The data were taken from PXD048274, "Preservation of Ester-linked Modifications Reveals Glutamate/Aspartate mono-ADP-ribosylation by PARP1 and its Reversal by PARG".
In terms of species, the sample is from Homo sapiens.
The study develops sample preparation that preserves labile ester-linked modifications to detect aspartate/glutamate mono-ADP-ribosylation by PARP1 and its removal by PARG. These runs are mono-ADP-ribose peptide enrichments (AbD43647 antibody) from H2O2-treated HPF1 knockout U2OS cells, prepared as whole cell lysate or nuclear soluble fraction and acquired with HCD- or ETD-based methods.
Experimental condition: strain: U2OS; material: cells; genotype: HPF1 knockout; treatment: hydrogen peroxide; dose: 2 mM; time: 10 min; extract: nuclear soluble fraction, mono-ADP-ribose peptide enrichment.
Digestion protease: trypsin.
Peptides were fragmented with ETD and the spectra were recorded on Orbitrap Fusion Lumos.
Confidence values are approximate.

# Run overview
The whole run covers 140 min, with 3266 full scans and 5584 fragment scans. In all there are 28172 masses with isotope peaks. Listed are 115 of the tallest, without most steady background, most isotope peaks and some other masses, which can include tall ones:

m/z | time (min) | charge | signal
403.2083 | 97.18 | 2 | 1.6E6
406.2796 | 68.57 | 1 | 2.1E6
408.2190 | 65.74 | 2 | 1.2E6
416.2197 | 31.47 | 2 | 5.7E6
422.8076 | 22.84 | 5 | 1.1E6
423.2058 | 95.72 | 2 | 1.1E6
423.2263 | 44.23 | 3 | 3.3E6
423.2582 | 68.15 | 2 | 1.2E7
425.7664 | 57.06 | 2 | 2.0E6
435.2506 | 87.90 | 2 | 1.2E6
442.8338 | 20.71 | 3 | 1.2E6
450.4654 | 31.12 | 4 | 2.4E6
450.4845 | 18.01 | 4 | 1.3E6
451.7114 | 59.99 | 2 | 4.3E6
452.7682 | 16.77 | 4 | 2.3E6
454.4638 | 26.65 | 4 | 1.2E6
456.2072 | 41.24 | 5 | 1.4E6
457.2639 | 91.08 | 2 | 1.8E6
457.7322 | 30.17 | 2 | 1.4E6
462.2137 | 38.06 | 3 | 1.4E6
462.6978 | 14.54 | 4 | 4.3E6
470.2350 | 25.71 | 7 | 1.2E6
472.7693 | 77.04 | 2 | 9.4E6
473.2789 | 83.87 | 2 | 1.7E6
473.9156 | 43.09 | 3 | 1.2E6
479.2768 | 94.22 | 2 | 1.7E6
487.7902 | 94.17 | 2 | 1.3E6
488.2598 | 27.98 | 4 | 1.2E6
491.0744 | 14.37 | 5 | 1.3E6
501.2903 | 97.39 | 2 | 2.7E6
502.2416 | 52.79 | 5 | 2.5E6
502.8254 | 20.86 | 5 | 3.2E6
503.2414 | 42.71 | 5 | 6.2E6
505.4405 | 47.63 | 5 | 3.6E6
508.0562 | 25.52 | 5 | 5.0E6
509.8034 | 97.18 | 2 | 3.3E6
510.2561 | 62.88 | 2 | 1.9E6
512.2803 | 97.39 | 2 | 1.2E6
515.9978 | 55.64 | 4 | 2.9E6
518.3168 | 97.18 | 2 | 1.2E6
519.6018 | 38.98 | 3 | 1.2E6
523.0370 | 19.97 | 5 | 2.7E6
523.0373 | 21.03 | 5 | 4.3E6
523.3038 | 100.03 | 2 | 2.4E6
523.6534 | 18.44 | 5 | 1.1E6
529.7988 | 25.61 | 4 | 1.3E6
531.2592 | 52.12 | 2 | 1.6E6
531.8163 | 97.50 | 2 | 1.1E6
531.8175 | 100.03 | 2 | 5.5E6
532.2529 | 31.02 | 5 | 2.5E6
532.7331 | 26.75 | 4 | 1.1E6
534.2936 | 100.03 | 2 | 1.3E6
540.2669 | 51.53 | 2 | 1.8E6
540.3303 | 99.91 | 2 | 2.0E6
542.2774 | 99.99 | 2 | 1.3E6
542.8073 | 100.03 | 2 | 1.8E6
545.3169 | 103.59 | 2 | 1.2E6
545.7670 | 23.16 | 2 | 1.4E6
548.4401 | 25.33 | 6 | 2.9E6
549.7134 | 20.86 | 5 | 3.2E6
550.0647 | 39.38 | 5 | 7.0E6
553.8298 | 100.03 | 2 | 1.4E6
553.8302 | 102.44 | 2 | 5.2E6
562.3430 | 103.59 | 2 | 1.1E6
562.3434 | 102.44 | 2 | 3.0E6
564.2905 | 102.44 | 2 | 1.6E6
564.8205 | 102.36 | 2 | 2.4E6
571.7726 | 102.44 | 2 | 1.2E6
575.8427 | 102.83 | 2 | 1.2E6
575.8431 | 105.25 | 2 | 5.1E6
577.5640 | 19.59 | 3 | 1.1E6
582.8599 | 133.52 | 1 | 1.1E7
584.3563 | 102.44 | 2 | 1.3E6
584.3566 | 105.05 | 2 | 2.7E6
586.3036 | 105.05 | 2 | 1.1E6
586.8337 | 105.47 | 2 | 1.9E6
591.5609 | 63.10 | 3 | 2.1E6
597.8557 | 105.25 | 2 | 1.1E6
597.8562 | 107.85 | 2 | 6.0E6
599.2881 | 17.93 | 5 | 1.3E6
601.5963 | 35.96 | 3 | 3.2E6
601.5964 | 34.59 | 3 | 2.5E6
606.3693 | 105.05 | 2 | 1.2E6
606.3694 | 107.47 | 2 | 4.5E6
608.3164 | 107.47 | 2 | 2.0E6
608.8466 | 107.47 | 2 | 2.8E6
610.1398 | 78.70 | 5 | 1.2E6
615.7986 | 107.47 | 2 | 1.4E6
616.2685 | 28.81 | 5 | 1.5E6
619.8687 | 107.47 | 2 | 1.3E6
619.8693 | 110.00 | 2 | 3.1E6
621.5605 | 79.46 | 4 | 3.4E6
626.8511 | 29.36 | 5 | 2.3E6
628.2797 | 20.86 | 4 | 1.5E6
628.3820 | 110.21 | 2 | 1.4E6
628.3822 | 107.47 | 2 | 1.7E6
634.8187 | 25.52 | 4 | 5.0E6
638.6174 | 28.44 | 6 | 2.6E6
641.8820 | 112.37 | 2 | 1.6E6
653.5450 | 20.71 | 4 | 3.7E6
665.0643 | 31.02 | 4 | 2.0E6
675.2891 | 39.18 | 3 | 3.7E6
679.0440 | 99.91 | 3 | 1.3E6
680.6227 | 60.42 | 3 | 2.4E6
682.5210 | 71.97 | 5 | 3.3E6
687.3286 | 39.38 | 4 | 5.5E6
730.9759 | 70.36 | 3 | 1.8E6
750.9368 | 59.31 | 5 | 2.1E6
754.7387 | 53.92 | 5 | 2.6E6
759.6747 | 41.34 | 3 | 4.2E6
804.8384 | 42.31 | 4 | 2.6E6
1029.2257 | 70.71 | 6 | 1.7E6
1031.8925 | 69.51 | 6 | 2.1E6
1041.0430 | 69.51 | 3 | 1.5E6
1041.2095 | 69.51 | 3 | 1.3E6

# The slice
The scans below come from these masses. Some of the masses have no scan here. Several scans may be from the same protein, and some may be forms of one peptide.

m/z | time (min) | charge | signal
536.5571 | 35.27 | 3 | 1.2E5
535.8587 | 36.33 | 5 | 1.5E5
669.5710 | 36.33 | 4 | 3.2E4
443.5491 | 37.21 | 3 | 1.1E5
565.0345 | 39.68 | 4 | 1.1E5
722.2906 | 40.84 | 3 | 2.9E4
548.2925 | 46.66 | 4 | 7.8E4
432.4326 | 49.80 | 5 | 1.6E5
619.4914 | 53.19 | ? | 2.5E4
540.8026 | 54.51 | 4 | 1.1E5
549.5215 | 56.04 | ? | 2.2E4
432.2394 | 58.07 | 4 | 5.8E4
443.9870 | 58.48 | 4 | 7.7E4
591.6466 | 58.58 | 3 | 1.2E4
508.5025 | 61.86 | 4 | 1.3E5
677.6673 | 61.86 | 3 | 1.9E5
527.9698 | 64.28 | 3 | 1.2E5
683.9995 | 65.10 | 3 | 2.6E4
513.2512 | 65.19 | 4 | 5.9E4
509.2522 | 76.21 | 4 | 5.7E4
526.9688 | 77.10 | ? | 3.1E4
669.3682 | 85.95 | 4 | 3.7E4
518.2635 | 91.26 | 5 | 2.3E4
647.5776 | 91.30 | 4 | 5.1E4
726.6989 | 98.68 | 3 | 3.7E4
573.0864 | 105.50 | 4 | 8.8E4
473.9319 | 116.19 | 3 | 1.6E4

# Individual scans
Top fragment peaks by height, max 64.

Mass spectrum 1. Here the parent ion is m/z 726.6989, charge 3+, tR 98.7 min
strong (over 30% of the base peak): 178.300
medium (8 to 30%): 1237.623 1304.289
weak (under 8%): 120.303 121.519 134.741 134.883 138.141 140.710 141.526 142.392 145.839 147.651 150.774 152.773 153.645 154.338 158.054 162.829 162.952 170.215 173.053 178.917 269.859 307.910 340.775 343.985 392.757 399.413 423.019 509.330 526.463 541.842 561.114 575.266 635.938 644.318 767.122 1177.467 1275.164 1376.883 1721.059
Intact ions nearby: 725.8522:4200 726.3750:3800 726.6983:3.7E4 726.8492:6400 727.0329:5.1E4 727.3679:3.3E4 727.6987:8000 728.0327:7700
Assignment: not identified

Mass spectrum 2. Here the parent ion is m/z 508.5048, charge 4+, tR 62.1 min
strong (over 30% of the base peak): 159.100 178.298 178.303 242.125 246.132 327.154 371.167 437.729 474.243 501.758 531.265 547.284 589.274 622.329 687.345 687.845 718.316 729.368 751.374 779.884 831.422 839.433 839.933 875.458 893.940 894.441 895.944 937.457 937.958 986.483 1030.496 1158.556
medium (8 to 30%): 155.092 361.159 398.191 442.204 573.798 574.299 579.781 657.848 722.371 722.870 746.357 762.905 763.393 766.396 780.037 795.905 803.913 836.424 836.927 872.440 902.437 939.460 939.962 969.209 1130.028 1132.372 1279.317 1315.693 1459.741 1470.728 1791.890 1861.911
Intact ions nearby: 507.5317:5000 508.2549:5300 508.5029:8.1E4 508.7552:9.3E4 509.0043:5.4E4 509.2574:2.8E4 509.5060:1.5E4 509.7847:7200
Assignment: HSEAFEALQQKSQGLDSR
Probability correct: 90%
Next best: none close
Explained peaks: [(547.284, "y5"), (1459.741, "y13"), (159.100, "z1 +R"), (246.132, "z2 +S"), (361.159, "z3 +D"), (474.243, "z4 +L"), (531.265, "z5 +G"), (746.357, "z7 +SQ"), (437.729, "z8²⁺ +K"), (501.758, "z9²⁺ +Q"), (622.329, "z11²⁺ +LQ"), (657.848, "z12²⁺ +A"), (722.371, "z13²⁺ +E"), (795.905, "z14²⁺ +F"), (831.422, "z15²⁺ +A"), (895.944, "z16²⁺ +E"), (939.460, "z17²⁺ +S"), (155.092, "c1 +H"), (242.125, "c2 +S"), (371.167, "c3 +E"), (442.204, "c4 +A"), (589.274, "c5 +F"), (718.316, "c6 +E"), (902.437, "c8 +AL"), (1030.496, "c9 +Q"), (1158.556, "c10 +Q"), (579.781, "c10²⁺"), (687.345, "c12²⁺ +KS"), (751.374, "c13²⁺ +Q"), (779.884, "c14²⁺ +G"), (836.424, "c15²⁺ +L"), (893.940, "c16²⁺ +D"), (937.457, "c17²⁺ +S"), (875.458, "z8+H"), (1315.693, "z12+H"), (1791.890, "z16+H"), (687.845, "c12²⁺ M+1"), (722.870, "z13²⁺ M+1"), (836.927, "c15²⁺ M+1"), (937.958, "c17²⁺ M+1"), (939.962, "z17²⁺ M+1")]

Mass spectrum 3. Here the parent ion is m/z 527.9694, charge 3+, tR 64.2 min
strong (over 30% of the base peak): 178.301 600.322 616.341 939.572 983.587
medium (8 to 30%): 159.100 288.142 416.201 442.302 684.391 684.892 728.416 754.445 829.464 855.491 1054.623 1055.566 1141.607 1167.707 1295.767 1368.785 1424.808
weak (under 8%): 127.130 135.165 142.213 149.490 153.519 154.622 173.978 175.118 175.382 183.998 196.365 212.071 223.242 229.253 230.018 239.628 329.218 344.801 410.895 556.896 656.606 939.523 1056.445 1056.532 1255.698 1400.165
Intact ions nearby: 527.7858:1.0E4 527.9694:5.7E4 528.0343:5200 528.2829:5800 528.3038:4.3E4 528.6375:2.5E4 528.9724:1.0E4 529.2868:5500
Assignment: TPIITPNTKAIQER
Probability correct: 99%
Next best: none close
Explained peaks: [(175.118, "y1 +R"), (616.341, "y5"), (159.100, "z1 +R"), (288.142, "z2 +E"), (416.201, "z3 +Q"), (600.322, "z5 +AI"), (728.416, "z6 +K"), (829.464, "z7 +T"), (1141.607, "z10 +TPN"), (684.391, "z12²⁺ +II"), (329.218, "c3 +TPI"), (442.302, "c4 +I"), (754.445, "c7 +TPN"), (855.491, "c8 +T"), (983.587, "c9 +K"), (1054.623, "c10 +A"), (1167.707, "c11 +I"), (1295.767, "c12 +Q"), (1424.808, "c13 +E"), (1255.698, "z11+H"), (1368.785, "z12+H"), (684.892, "z12²⁺ M+1")]

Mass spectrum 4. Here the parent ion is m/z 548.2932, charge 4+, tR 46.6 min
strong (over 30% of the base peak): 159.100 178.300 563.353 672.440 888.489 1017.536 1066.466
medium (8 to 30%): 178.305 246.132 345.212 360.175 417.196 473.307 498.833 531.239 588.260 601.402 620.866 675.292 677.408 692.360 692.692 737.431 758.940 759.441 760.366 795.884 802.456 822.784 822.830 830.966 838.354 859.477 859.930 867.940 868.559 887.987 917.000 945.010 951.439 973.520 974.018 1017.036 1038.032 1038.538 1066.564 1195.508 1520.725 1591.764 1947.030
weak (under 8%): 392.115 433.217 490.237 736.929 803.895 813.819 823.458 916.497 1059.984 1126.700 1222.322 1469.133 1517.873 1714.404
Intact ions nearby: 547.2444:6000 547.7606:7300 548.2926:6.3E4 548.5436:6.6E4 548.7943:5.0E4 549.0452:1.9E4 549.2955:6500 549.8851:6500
Assignment: VEVKKAVPKEDIYSGGGGGGSR
Probability correct: 99%
Next best: none close
Explained peaks: [(433.217, "y5"), (490.237, "y6 +G"), (159.100, "z1 +R"), (246.132, "z2 +S"), (360.175, "z4 +GG"), (417.196, "z5 +G"), (531.239, "z7 +GG"), (588.260, "z8 +G"), (675.292, "z9 +S"), (838.354, "z10 +Y"), (951.439, "z11 +I"), (1066.466, "z12 +D"), (1195.508, "z13 +E"), (760.366, "z16²⁺ +VPK"), (795.884, "z17²⁺ +A"), (859.930, "z18²⁺ +K"), (1038.032, "z21²⁺ +EVK"), (692.360, "z21³⁺"), (345.212, "c3 +VEV"), (473.307, "c4 +K"), (601.402, "c5 +K"), (672.440, "c6 +A"), (868.559, "c8 +VP"), (498.833, "c9²⁺ +K"), (563.353, "c10²⁺ +E"), (620.866, "c11²⁺ +D"), (677.408, "c12²⁺ +I"), (758.940, "c13²⁺ +Y"), (802.456, "c14²⁺ +S"), (830.966, "c15²⁺ +G"), (859.477, "c16²⁺ +G"), (887.987, "c17²⁺ +G"), (916.497, "c18²⁺ +G"), (945.010, "c19²⁺ +G"), (973.520, "c20²⁺ +G"), (1017.036, "c21²⁺ +S"), (1520.725, "z16+H"), (1591.764, "z17+H"), (1947.030, "z20+H"), (692.692, "z21³⁺ M+1"), (759.441, "c13²⁺ M+1"), (888.489, "c17²⁺ M+1"), (917.000, "c18²⁺ M+1"), (974.018, "c20²⁺ M+1"), (1017.536, "c21²⁺ M+1")]

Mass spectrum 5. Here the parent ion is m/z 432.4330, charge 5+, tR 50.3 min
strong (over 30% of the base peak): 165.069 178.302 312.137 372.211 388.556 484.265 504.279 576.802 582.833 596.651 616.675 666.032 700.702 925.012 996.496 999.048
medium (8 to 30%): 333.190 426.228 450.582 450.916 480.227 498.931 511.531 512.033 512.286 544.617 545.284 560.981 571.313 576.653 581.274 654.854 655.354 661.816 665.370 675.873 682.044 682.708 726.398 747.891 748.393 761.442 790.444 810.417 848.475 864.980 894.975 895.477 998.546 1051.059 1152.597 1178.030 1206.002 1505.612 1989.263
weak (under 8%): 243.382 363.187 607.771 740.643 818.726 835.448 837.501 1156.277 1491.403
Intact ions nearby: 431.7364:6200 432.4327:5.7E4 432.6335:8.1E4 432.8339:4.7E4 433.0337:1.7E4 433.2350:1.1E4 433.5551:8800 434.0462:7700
Assignment: unidentified

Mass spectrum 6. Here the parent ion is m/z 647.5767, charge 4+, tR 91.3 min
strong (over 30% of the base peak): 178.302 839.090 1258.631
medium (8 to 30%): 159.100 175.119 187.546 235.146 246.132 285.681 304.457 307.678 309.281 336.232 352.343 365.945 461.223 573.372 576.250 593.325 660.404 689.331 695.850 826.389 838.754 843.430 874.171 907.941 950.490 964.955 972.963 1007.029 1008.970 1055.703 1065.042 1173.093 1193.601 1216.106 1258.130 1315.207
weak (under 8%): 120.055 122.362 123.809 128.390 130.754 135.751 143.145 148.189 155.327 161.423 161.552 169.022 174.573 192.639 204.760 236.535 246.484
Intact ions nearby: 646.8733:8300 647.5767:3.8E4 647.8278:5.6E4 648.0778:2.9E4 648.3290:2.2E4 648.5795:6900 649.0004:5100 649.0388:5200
Assignment: GEKIKSDFFELLSNHHLDSQSR
Probability correct: 90%
Next best: none close
Explained peaks: [(175.119, "y1 +R"), (159.100, "z1 +R"), (246.132, "z2 +S"), (461.223, "z4 +SQ"), (576.250, "z5 +D"), (689.331, "z6 +L"), (826.389, "z7 +H"), (695.850, "z12²⁺"), (964.955, "z16²⁺"), (838.754, "z21³⁺"), (573.372, "c5"), (660.404, "c6 +S"), (950.490, "c16²⁺"), (1007.029, "c17²⁺ +L"), (839.090, "z21³⁺ M+1")]

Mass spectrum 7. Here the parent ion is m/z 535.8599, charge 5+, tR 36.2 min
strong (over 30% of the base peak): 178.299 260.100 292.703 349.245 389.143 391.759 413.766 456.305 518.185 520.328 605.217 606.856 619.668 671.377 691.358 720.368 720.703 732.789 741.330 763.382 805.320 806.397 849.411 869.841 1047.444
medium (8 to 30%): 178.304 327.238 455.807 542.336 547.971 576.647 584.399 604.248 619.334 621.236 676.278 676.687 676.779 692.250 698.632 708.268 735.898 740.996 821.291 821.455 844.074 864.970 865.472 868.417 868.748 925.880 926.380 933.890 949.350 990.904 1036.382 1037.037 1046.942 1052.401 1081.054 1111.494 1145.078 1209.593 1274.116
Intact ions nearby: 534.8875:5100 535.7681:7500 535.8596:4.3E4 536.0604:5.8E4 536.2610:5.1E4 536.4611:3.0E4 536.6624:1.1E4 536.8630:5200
Assignment: GRPKKLEKEEEEGISQESSEEEQ
Probability correct: 99%
Next best: none close
Explained peaks: [(621.236, "y5"), (708.268, "y6 +S"), (1052.401, "y9 +SQE"), (260.100, "z2 +EQ"), (389.143, "z3 +E"), (518.185, "z4 +E"), (605.217, "z5 +S"), (692.250, "z6 +S"), (821.291, "z7 +E"), (949.350, "z8 +Q"), (1036.382, "z9 +S"), (925.880, "z16²⁺"), (1046.942, "z18²⁺ +LE"), (740.996, "z19³⁺ +K"), (456.305, "c4"), (584.399, "c5 +K"), (292.703, "c5²⁺"), (349.245, "c6²⁺ +L"), (413.766, "c7²⁺ +E"), (542.336, "c9²⁺ +KE"), (606.856, "c10²⁺ +E"), (671.377, "c11²⁺ +E"), (735.898, "c12²⁺ +E"), (576.647, "c15³⁺ +GIS"), (619.334, "c16³⁺ +Q"), (691.358, "c18³⁺ +ES"), (720.368, "c19³⁺ +S"), (763.382, "c20³⁺ +E"), (806.397, "c21³⁺ +E"), (849.411, "c22³⁺ +E"), (720.703, "c19³⁺ M+1"), (926.380, "z16²⁺ M+1"), (1047.444, "z18²⁺ M+1")]

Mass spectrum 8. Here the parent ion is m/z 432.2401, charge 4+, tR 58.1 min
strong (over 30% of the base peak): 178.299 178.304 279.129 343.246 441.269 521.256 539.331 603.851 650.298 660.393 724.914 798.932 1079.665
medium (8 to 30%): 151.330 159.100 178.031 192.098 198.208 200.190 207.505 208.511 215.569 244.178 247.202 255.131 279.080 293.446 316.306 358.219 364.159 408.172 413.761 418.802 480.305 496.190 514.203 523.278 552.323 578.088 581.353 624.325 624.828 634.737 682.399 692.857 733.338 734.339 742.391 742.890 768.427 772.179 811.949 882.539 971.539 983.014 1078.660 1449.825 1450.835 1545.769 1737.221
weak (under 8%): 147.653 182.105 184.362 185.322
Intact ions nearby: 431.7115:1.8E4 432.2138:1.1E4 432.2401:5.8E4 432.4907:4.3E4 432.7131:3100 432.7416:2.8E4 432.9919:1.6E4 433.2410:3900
Assignment: unassigned

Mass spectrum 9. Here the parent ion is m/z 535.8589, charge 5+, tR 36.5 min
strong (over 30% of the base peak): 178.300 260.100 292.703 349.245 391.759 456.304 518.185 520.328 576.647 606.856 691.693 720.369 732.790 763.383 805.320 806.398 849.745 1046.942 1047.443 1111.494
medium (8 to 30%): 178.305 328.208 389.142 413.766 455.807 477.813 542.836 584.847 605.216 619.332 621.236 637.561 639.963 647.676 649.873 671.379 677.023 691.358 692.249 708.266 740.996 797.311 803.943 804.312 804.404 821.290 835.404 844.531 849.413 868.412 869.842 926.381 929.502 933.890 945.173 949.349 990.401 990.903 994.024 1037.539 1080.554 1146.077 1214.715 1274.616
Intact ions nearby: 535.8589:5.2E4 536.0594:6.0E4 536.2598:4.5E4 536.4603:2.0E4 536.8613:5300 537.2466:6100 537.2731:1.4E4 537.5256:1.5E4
Same precursor as scan 7 and at about the same time. Shared peaks include that scan's z3, z4, z5, z6, z7, z8, z18²⁺ and z19³⁺.
Assignment: GRPKKLEKEEEEGISQESSEEEQ
Probability correct: 99%
Next best: none close
Explained peaks: [(621.236, "y5"), (708.266, "y6 +S"), (260.100, "z2 +EQ"), (389.142, "z3 +E"), (518.185, "z4 +E"), (605.216, "z5 +S"), (692.249, "z6 +S"), (821.290, "z7 +E"), (949.349, "z8 +Q"), (990.401, "z17²⁺"), (1046.942, "z18²⁺ +L"), (740.996, "z19³⁺ +K"), (328.208, "c3 +GRP"), (456.304, "c4 +K"), (292.703, "c5²⁺ +K"), (349.245, "c6²⁺ +L"), (413.766, "c7²⁺ +E"), (477.813, "c8²⁺ +K"), (606.856, "c10²⁺ +EE"), (671.379, "c11²⁺ +E"), (576.647, "c15³⁺"), (619.332, "c16³⁺ +Q"), (691.358, "c18³⁺ +ES"), (720.369, "c19³⁺ +S"), (763.383, "c20³⁺ +E"), (806.398, "c21³⁺ +E"), (849.413, "c22³⁺ +E"), (691.693, "c18³⁺ M+1"), (990.903, "z17²⁺ M+1"), (1047.443, "z18²⁺ M+1")]

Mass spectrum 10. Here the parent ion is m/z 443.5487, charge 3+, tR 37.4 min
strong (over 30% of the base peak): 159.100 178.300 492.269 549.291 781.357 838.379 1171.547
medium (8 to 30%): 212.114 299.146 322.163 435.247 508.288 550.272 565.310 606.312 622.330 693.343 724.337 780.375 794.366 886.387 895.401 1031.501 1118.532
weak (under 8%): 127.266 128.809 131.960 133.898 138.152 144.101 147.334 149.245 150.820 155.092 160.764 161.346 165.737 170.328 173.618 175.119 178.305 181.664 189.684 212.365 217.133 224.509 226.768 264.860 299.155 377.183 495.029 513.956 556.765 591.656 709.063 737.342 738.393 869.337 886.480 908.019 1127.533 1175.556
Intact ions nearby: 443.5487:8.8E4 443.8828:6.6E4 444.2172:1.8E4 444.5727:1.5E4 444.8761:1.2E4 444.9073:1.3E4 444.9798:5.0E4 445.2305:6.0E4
Assignment: HGSGPPSSGGGLYR
Probability correct: 99%
Next best: none close
Explained peaks: [(175.119, "y1 +R"), (508.288, "y4 +GLY"), (565.310, "y5 +G"), (622.330, "y6 +G"), (159.100, "z1 +R"), (322.163, "z2 +Y"), (435.247, "z3 +L"), (492.269, "z4 +G"), (549.291, "z5 +G"), (606.312, "z6 +G"), (693.343, "z7 +S"), (780.375, "z8 +S"), (1031.501, "z11 +GPP"), (1118.532, "z12 +S"), (1175.556, "z13 +G"), (155.092, "c1 +H"), (212.114, "c2 +G"), (299.146, "c3 +S"), (550.272, "c6 +GPP"), (724.337, "c8 +SS"), (781.357, "c9 +G"), (838.379, "c10 +G"), (895.401, "c11 +G"), (1171.547, "c13 +LY")]

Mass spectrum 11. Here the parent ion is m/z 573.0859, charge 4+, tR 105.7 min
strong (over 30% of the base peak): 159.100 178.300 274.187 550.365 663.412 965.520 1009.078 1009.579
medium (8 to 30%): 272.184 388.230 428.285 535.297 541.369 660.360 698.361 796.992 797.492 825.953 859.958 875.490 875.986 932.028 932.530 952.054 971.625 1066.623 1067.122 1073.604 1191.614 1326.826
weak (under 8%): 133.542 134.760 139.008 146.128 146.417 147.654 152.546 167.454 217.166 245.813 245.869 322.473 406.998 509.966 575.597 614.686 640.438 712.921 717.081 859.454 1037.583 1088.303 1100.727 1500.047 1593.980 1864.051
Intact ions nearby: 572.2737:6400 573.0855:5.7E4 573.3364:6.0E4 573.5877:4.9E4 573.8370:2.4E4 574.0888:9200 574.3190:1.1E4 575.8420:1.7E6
Assignment: KAGNFYVPAEPKLAFVIRIR
Probability correct: 99%
Next best: none close
Explained peaks: [(159.100, "z1 +R"), (272.184, "z2 +I"), (428.285, "z3 +R"), (541.369, "z4 +I"), (640.438, "z5 +V"), (971.625, "z8 +LAF"), (550.365, "z9²⁺ +K"), (663.412, "z11²⁺ +EP"), (796.992, "z14²⁺ +VPA"), (952.054, "z16²⁺ +FY"), (1009.078, "z17²⁺ +N"), (1037.583, "z18²⁺ +G"), (146.128, "c1 +K"), (217.166, "c2 +A"), (274.187, "c3 +G"), (388.230, "c4 +N"), (535.297, "c5 +F"), (698.361, "c6 +Y"), (965.520, "c9 +VPA"), (1191.614, "c11 +EP"), (660.360, "c12²⁺ +K"), (825.953, "c15²⁺ +LAF"), (875.490, "c16²⁺ +V"), (932.028, "c17²⁺ +I"), (1066.623, "c19²⁺ +RI"), (1100.727, "z9+H"), (1326.826, "z11+H"), (1593.980, "z14+H"), (875.986, "c16²⁺ M+1"), (932.530, "c17²⁺ M+1"), (1009.579, "z17²⁺ M+1"), (1067.122, "c19²⁺ M+1")]

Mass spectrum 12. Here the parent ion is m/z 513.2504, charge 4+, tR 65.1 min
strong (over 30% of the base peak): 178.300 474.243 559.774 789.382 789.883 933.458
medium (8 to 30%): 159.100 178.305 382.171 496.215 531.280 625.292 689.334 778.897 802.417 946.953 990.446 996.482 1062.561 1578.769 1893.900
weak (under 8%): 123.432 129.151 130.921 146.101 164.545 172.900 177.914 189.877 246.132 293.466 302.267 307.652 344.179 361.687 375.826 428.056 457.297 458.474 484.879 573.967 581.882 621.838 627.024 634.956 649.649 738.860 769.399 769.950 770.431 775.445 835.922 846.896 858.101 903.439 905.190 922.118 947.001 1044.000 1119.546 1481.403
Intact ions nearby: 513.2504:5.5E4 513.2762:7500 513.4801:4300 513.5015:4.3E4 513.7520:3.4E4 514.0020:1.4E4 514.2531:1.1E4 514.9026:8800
Assignment: SNYNLPM[Oxidation]HKMINTDLSR
Probability correct: 98%
Next best: none close
Explained peaks: [(159.100, "z1 +R"), (246.132, "z2 +S"), (474.243, "z4 +DL"), (689.334, "z6 +NT"), (802.417, "z7 +I"), (933.458, "z8 +M"), (531.280, "z9²⁺ +K"), (649.649, "z16³⁺"), (382.171, "c3 +SNY"), (496.215, "c4 +N"), (990.446, "c8"), (559.774, "c9²⁺ +K"), (625.292, "c10²⁺ +M"), (738.860, "c12²⁺ +IN"), (789.382, "c13²⁺ +T"), (846.896, "c14²⁺ +D"), (903.439, "c15²⁺ +L"), (946.953, "c16²⁺ +S"), (1062.561, "z9+H"), (789.883, "c13²⁺ M+1")]

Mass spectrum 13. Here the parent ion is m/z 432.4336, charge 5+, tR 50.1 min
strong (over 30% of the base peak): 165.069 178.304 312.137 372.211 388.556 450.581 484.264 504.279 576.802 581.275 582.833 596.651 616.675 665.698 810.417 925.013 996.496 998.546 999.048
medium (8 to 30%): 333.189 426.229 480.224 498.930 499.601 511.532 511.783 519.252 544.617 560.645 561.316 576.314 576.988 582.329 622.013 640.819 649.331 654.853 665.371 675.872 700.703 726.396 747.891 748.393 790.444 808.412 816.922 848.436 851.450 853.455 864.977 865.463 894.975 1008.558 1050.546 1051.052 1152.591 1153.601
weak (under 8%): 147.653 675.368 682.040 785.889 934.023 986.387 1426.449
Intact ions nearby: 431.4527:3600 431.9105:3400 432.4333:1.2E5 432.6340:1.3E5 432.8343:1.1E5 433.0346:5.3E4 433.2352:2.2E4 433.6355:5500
Assignment: no peptide assigned

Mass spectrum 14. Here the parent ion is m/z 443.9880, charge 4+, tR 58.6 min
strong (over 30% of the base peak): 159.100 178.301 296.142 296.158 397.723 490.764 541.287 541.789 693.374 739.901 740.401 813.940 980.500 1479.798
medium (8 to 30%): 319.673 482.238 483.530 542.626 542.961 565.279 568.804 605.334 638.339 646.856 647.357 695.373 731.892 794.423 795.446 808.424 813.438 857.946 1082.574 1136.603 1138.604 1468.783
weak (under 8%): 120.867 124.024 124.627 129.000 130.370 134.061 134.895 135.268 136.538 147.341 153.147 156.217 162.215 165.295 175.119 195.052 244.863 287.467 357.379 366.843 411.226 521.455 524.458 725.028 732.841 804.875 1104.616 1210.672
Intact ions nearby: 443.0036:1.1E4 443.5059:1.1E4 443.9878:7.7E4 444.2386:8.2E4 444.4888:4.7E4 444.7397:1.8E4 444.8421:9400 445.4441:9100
Assignment: MFAPTKTWRRWHR
Probability correct: 99%
Next best: none close
Explained peaks: [(175.119, "y1 +R"), (159.100, "z1 +R"), (296.158, "z2 +H"), (482.238, "z3 +W"), (638.339, "z4 +R"), (319.673, "z4²⁺"), (397.723, "z5²⁺ +R"), (541.287, "z7²⁺ +TW"), (605.334, "z8²⁺ +K"), (813.438, "z12²⁺"), (542.626, "z12³⁺"), (296.142, "c2 +MF"), (565.279, "c5 +APT"), (693.374, "c6 +K"), (794.423, "c7 +T"), (980.500, "c8 +W"), (1136.603, "c9 +R"), (568.804, "c9²⁺"), (646.856, "c10²⁺ +R"), (739.901, "c11²⁺ +W"), (808.424, "c12²⁺ +H"), (795.446, "z5+H"), (1082.574, "z7+H"), (1210.672, "z8+H"), (1479.798, "z11+H"), (541.789, "z7²⁺ M+1"), (542.961, "z12³⁺ M+1"), (647.357, "c10²⁺ M+1"), (740.401, "c11²⁺ M+1")]

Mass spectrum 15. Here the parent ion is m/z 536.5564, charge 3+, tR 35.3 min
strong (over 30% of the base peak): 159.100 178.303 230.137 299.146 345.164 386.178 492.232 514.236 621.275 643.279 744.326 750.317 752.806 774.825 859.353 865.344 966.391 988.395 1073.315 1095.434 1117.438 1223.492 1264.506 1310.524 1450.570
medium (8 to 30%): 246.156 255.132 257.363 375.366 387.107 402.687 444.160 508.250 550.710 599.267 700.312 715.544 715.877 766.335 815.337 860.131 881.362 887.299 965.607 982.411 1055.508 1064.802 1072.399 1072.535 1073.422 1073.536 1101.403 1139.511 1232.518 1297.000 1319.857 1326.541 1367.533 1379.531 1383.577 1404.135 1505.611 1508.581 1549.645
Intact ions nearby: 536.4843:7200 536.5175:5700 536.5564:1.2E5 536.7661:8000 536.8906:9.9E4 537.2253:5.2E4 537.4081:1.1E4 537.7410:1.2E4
Assignment: unassigned

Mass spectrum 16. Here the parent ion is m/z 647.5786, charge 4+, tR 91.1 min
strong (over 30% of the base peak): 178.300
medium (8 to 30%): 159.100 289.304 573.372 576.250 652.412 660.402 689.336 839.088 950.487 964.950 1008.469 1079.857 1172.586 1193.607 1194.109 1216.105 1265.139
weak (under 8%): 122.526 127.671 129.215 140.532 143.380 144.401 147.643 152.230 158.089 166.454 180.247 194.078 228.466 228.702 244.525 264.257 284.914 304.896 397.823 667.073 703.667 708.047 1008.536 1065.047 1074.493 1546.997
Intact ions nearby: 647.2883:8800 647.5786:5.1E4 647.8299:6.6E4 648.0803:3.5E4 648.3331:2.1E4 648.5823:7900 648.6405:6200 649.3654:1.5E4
Same precursor as scan 6 and at about the same time. Recurring here: scan 6's c5, c6, c16²⁺, z1, z5, z6 and z16²⁺.
Assignment: GEKIKSDFFELLSNHHLDSQSR
Probability correct: 60%
Next best: none close
Explained peaks: [(159.100, "z1 +R"), (576.250, "z5"), (689.336, "z6 +L"), (964.950, "z16²⁺"), (1008.469, "z17²⁺ +S"), (573.372, "c5"), (660.402, "c6 +S"), (950.487, "c16²⁺")]

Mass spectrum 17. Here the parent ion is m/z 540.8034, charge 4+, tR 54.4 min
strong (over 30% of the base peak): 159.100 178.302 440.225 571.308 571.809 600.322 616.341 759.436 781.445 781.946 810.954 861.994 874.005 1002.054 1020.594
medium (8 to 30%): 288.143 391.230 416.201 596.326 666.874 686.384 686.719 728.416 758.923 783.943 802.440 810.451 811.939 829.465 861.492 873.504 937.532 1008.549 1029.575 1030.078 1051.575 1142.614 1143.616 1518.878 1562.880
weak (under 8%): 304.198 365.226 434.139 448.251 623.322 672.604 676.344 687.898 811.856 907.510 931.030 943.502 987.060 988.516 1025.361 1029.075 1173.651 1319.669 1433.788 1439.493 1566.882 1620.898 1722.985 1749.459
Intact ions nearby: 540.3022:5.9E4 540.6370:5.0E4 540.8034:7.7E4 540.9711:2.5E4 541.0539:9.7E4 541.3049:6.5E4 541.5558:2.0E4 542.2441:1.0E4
Compared with scan 3, this peptide measures about 578.30 Da heavier. Recurring here: that scan's z1, z2, z3, z5, z6 and z7. Moved by the same mass: that scan's c3 to 907.510 (c8 here), c4 to 1020.594 (c9 here), c8 to 1433.788 (c13 here).
Assignment: STPHRTPIITPNTKAIQER
Probability correct: 99%
Next best: none close
Explained peaks: [(616.341, "y5"), (159.100, "z1 +R"), (288.143, "z2 +E"), (416.201, "z3 +Q"), (600.322, "z5 +AI"), (728.416, "z6 +K"), (829.465, "z7 +T"), (943.502, "z8 +N"), (571.308, "z10²⁺ +TP"), (861.492, "z15²⁺"), (1029.075, "z18²⁺ +TPH"), (686.384, "z18³⁺"), (440.225, "c4"), (596.326, "c5 +R"), (907.510, "c8 +TPI"), (1020.594, "c9 +I"), (666.874, "c12²⁺ +TPN"), (1433.788, "c13 +T"), (781.445, "c14²⁺ +K"), (873.504, "c16²⁺ +AI"), (937.532, "c17²⁺ +Q"), (1002.054, "c18²⁺ +E"), (1142.614, "z10+H"), (1566.882, "z14+H"), (1722.985, "z15+H"), (571.809, "z10²⁺ M+1"), (781.946, "c14²⁺ M+1"), (861.994, "z15²⁺ M+1"), (874.005, "c16²⁺ M+1"), (1029.575, "z18²⁺ M+1"), (1030.078, "z18²⁺ M+2"), (1143.616, "z10+H M+1")]

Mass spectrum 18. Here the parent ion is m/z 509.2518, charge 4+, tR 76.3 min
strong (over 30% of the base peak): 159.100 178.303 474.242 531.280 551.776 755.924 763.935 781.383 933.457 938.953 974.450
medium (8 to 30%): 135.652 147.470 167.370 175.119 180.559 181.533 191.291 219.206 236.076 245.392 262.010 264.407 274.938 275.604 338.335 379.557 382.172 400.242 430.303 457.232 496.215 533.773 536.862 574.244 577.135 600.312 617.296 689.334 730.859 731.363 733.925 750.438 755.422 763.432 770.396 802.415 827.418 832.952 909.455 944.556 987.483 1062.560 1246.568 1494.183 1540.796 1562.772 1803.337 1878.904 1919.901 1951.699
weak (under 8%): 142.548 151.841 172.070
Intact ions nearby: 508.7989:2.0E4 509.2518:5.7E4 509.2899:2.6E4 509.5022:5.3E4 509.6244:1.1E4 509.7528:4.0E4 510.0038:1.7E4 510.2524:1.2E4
Against scan 12, the neutral mass is about 15.99 Da lighter. Shared peaks include scan 12's c3, c4, z1, z4, z6, z7, z8 and z9²⁺. Moved by the same mass, divided by the ion's charge: that scan's c8 to 974.450, c9²⁺ to 551.776, c10²⁺ to 617.296, c12²⁺ to 730.859, c13²⁺ to 781.383.
Assignment: SNYNLPMHKMINTDLSR
Probability correct: 99%
Next best: none close
Explained peaks: [(175.119, "y1 +R"), (159.100, "z1 +R"), (474.242, "z4 +DLS"), (689.334, "z6 +NT"), (802.415, "z7 +I"), (933.457, "z8 +M"), (531.280, "z9²⁺ +K"), (770.396, "z13²⁺"), (827.418, "z14²⁺ +N"), (382.172, "c3 +SNY"), (496.215, "c4 +N"), (974.450, "c8"), (551.776, "c9²⁺ +K"), (617.296, "c10²⁺ +M"), (730.859, "c12²⁺ +IN"), (781.383, "c13²⁺ +T"), (938.953, "c16²⁺ +DLS"), (1062.560, "z9+H"), (1540.796, "z13+H"), (731.363, "c12²⁺ M+1")]

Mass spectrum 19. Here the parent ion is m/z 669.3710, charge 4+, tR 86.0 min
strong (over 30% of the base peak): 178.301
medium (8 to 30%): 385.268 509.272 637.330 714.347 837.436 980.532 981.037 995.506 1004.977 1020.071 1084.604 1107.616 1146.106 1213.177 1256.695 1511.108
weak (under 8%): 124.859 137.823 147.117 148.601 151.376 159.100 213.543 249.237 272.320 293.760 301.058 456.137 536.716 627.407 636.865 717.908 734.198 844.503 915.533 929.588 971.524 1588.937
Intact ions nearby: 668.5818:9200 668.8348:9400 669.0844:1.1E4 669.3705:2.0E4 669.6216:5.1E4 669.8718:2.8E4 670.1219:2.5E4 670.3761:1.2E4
Assignment: FSKEQLPIFKAQNPDAKTTELIR
Probability correct: 90%
Next best: none close
Explained peaks: [(159.100, "z1 +R"), (385.268, "z3 +LI"), (844.503, "z7"), (915.533, "z8 +A"), (1020.071, "z18²⁺"), (509.272, "c4"), (637.330, "c5 +Q"), (1107.616, "c9"), (717.908, "c12²⁺ +KAQ"), (980.532, "c17²⁺"), (1146.106, "c20²⁺ +TTE"), (981.037, "c17²⁺ M+1")]

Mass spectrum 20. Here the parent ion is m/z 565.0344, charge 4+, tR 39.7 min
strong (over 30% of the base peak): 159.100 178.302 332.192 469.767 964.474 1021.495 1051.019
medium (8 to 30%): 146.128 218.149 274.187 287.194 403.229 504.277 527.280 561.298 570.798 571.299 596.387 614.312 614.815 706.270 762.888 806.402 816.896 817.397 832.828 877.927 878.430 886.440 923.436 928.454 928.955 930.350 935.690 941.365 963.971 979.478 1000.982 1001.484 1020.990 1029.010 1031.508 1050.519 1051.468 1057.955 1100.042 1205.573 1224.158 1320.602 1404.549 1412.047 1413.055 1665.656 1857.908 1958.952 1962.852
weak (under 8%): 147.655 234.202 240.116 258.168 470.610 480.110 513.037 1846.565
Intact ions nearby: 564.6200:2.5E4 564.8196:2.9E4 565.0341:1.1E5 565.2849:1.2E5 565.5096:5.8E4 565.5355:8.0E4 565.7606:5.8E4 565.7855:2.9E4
Assignment: TVNATGSSAAPGSSDKPSDPRVR
Probability correct: 99%
Next best: none close
Explained peaks: [(274.187, "y2 +VR"), (159.100, "z1 +R"), (258.168, "z2 +V"), (469.767, "z8²⁺"), (527.280, "z9²⁺ +D"), (570.798, "z10²⁺ +S"), (614.312, "z11²⁺ +S"), (877.927, "z18²⁺"), (928.454, "z19²⁺ +T"), (963.971, "z20²⁺ +A"), (1020.990, "z21²⁺ +N"), (218.149, "c2 +TV"), (332.192, "c3 +N"), (403.229, "c4 +A"), (504.277, "c5 +T"), (561.298, "c6 +G"), (806.402, "c9 +SSA"), (1031.508, "c12 +APG"), (1205.573, "c14 +SS"), (1320.602, "c15 +D"), (816.896, "c18²⁺ +KPS"), (1000.982, "c21²⁺ +DPR"), (1050.519, "c22²⁺ +V"), (571.299, "z10²⁺ M+1"), (817.397, "c18²⁺ M+1"), (878.430, "z18²⁺ M+1"), (928.955, "z19²⁺ M+1"), (964.474, "z20²⁺ M+1"), (1001.484, "c21²⁺ M+1"), (1021.495, "z21²⁺ M+1"), (1051.019, "c22²⁺ M+1")]

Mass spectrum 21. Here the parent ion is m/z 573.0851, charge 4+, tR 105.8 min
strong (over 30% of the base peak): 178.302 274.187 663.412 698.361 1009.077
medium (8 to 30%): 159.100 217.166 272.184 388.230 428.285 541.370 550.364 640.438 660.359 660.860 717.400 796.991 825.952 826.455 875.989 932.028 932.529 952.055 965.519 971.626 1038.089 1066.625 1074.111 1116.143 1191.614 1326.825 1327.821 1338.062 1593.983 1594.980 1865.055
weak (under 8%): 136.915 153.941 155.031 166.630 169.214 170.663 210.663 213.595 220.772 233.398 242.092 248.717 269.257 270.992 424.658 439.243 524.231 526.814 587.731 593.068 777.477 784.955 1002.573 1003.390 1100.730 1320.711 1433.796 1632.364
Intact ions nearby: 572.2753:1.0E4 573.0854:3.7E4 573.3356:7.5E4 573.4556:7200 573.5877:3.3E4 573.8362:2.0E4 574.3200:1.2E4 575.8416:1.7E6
The same precursor as scan 11 and at about the same time. The peaks in common include scan 11's z4, z5, z8, z9²⁺, z11²⁺, z14²⁺, z16²⁺ and z17²⁺.
Assignment: KAGNFYVPAEPKLAFVIRIR
Probability correct: 99%
Next best: none close
Explained peaks: [(159.100, "z1 +R"), (272.184, "z2 +I"), (428.285, "z3 +R"), (541.370, "z4 +I"), (640.438, "z5 +V"), (971.626, "z8 +LAF"), (550.364, "z9²⁺ +K"), (663.412, "z11²⁺ +EP"), (796.991, "z14²⁺ +VPA"), (952.055, "z16²⁺ +FY"), (1009.077, "z17²⁺ +N"), (217.166, "c2 +KA"), (274.187, "c3 +G"), (388.230, "c4 +N"), (698.361, "c6 +FY"), (965.519, "c9 +VPA"), (1191.614, "c11 +EP"), (660.359, "c12²⁺ +K"), (825.952, "c15²⁺ +LAF"), (932.028, "c17²⁺ +VI"), (1066.625, "c19²⁺ +RI"), (1100.730, "z9+H"), (1326.825, "z11+H"), (1593.983, "z14+H"), (660.860, "c12²⁺ M+1"), (826.455, "c15²⁺ M+1"), (932.529, "c17²⁺ M+1"), (1327.821, "z11+H M+1"), (1594.980, "z14+H M+1")]

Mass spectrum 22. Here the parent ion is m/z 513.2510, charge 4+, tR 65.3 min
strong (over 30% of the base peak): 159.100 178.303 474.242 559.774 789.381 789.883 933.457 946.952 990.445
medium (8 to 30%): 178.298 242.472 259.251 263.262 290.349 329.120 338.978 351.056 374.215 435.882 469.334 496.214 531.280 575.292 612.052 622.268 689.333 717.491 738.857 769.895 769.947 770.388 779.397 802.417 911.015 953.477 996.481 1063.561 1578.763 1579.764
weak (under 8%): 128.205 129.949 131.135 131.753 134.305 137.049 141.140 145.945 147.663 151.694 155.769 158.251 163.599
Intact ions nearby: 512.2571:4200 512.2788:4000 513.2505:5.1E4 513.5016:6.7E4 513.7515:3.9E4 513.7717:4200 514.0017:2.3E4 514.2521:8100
The same precursor as scan 12 and at about the same time. Recurring here: scan 12's c13²⁺, c16²⁺, z1, z4, z6, z7, z8 and z9²⁺.
Assignment: SNYNLPM[Oxidation]HKMINTDLSR
Probability correct: 98%
Next best: none close
Explained peaks: [(159.100, "z1 +R"), (474.242, "z4 +DLS"), (575.292, "z5 +T"), (689.333, "z6 +N"), (802.417, "z7 +I"), (933.457, "z8 +M"), (531.280, "z9²⁺ +K"), (496.214, "c4"), (990.445, "c8"), (559.774, "c9²⁺ +K"), (738.857, "c12²⁺ +MIN"), (789.381, "c13²⁺ +T"), (946.952, "c16²⁺ +DLS"), (789.883, "c13²⁺ M+1")]

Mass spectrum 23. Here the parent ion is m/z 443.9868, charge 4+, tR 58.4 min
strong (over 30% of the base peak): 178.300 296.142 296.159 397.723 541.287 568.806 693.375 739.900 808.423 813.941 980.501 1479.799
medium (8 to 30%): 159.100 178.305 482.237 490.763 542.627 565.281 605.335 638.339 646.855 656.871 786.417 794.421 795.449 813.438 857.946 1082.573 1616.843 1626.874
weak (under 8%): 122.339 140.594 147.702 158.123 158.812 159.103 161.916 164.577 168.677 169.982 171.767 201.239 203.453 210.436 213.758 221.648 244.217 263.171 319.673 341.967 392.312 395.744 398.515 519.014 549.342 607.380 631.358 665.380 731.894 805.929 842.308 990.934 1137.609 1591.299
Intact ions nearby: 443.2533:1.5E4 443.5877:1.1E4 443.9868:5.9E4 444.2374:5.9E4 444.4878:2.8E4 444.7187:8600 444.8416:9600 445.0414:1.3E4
The same precursor as scan 14 and at about the same time. Recurring here: scan 14's z3, z4, z4²⁺, z5²⁺, z7²⁺, z8²⁺, z12²⁺ and z12³⁺.
Assignment: MFAPTKTWRRWHR
Probability correct: 99%
Next best: none close
Explained peaks: [(159.100, "z1 +R"), (296.159, "z2 +H"), (482.237, "z3 +W"), (638.339, "z4 +R"), (319.673, "z4²⁺"), (397.723, "z5²⁺ +R"), (541.287, "z7²⁺ +TW"), (605.335, "z8²⁺ +K"), (813.438, "z12²⁺"), (542.627, "z12³⁺"), (296.142, "c2 +MF"), (565.281, "c5 +APT"), (693.375, "c6 +K"), (794.421, "c7 +T"), (980.501, "c8 +W"), (568.806, "c9²⁺ +R"), (646.855, "c10²⁺ +R"), (739.900, "c11²⁺ +W"), (808.423, "c12²⁺ +H"), (795.449, "z5+H"), (1082.573, "z7+H"), (1479.799, "z11+H"), (1626.874, "z12+H")]

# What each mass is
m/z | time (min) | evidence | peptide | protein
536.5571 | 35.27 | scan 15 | unassigned | -
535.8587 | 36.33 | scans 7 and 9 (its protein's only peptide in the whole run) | GRPKKLEKEEEEGISQESSEEEQ | HMGA1 (rests on one peptide)
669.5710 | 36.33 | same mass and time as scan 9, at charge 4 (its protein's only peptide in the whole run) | GRPKKLEKEEEEGISQESSEEEQ | HMGA1 (rests on one peptide)
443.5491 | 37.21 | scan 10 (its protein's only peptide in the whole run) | HGSGPPSSGGGLYR | CBX8 (rests on one peptide)
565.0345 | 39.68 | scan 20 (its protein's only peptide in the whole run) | TVNATGSSAAPGSSDKPSDPRVR | ZC3H4 (rests on one peptide)
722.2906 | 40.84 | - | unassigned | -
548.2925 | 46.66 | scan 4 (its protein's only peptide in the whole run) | VEVKKAVPKEDIYSGGGGGGSR | HNRNPA0 (rests on one peptide)
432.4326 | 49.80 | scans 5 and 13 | unassigned | -
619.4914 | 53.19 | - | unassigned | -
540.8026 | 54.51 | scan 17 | STPHRTPIITPNTKAIQER | ANLN
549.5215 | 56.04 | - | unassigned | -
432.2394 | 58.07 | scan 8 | unassigned | -
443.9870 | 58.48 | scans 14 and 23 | MFAPTKTWRRWHR | RPL4
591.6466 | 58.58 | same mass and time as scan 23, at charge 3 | MFAPTKTWRRWHR | RPL4
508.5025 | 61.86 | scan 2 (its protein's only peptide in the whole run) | HSEAFEALQQKSQGLDSR | CKAP4 (rests on one peptide)
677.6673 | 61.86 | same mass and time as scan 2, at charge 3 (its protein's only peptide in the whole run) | HSEAFEALQQKSQGLDSR | CKAP4 (rests on one peptide)
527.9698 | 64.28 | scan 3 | TPIITPNTKAIQER | ANLN
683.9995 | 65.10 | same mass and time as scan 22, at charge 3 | SNYNLPM[Oxidation]HKMINTDLSR | RPL4
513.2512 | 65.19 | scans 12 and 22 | SNYNLPM[Oxidation]HKMINTDLSR | RPL4
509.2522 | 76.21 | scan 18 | SNYNLPMHKMINTDLSR | RPL4
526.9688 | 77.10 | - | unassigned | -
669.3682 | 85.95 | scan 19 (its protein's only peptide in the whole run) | FSKEQLPIFKAQNPDAKTTELIR | TFAM (rests on one peptide)
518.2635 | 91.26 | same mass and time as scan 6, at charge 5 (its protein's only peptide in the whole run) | GEKIKSDFFELLSNHHLDSQSR | TCERG1 (rests on one peptide)
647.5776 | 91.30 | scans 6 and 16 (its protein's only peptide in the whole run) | GEKIKSDFFELLSNHHLDSQSR | TCERG1 (rests on one peptide)
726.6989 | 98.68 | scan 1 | unassigned | -
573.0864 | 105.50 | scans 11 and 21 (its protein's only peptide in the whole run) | KAGNFYVPAEPKLAFVIRIR | RPL7 (rests on one peptide)
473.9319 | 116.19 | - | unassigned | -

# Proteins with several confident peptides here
- Scans 3 and 17: 2 peptides of Anillin (ANLN, Q9NQW6). These scans cover residues 392-410 of its 1124 residues.
- Scans 12, 14, 18, 22 and 23: 2 peptides of Large ribosomal subunit protein uL4 (RPL4, P36578). These scans cover residues 101-113 and 275-291 of its 427 residues.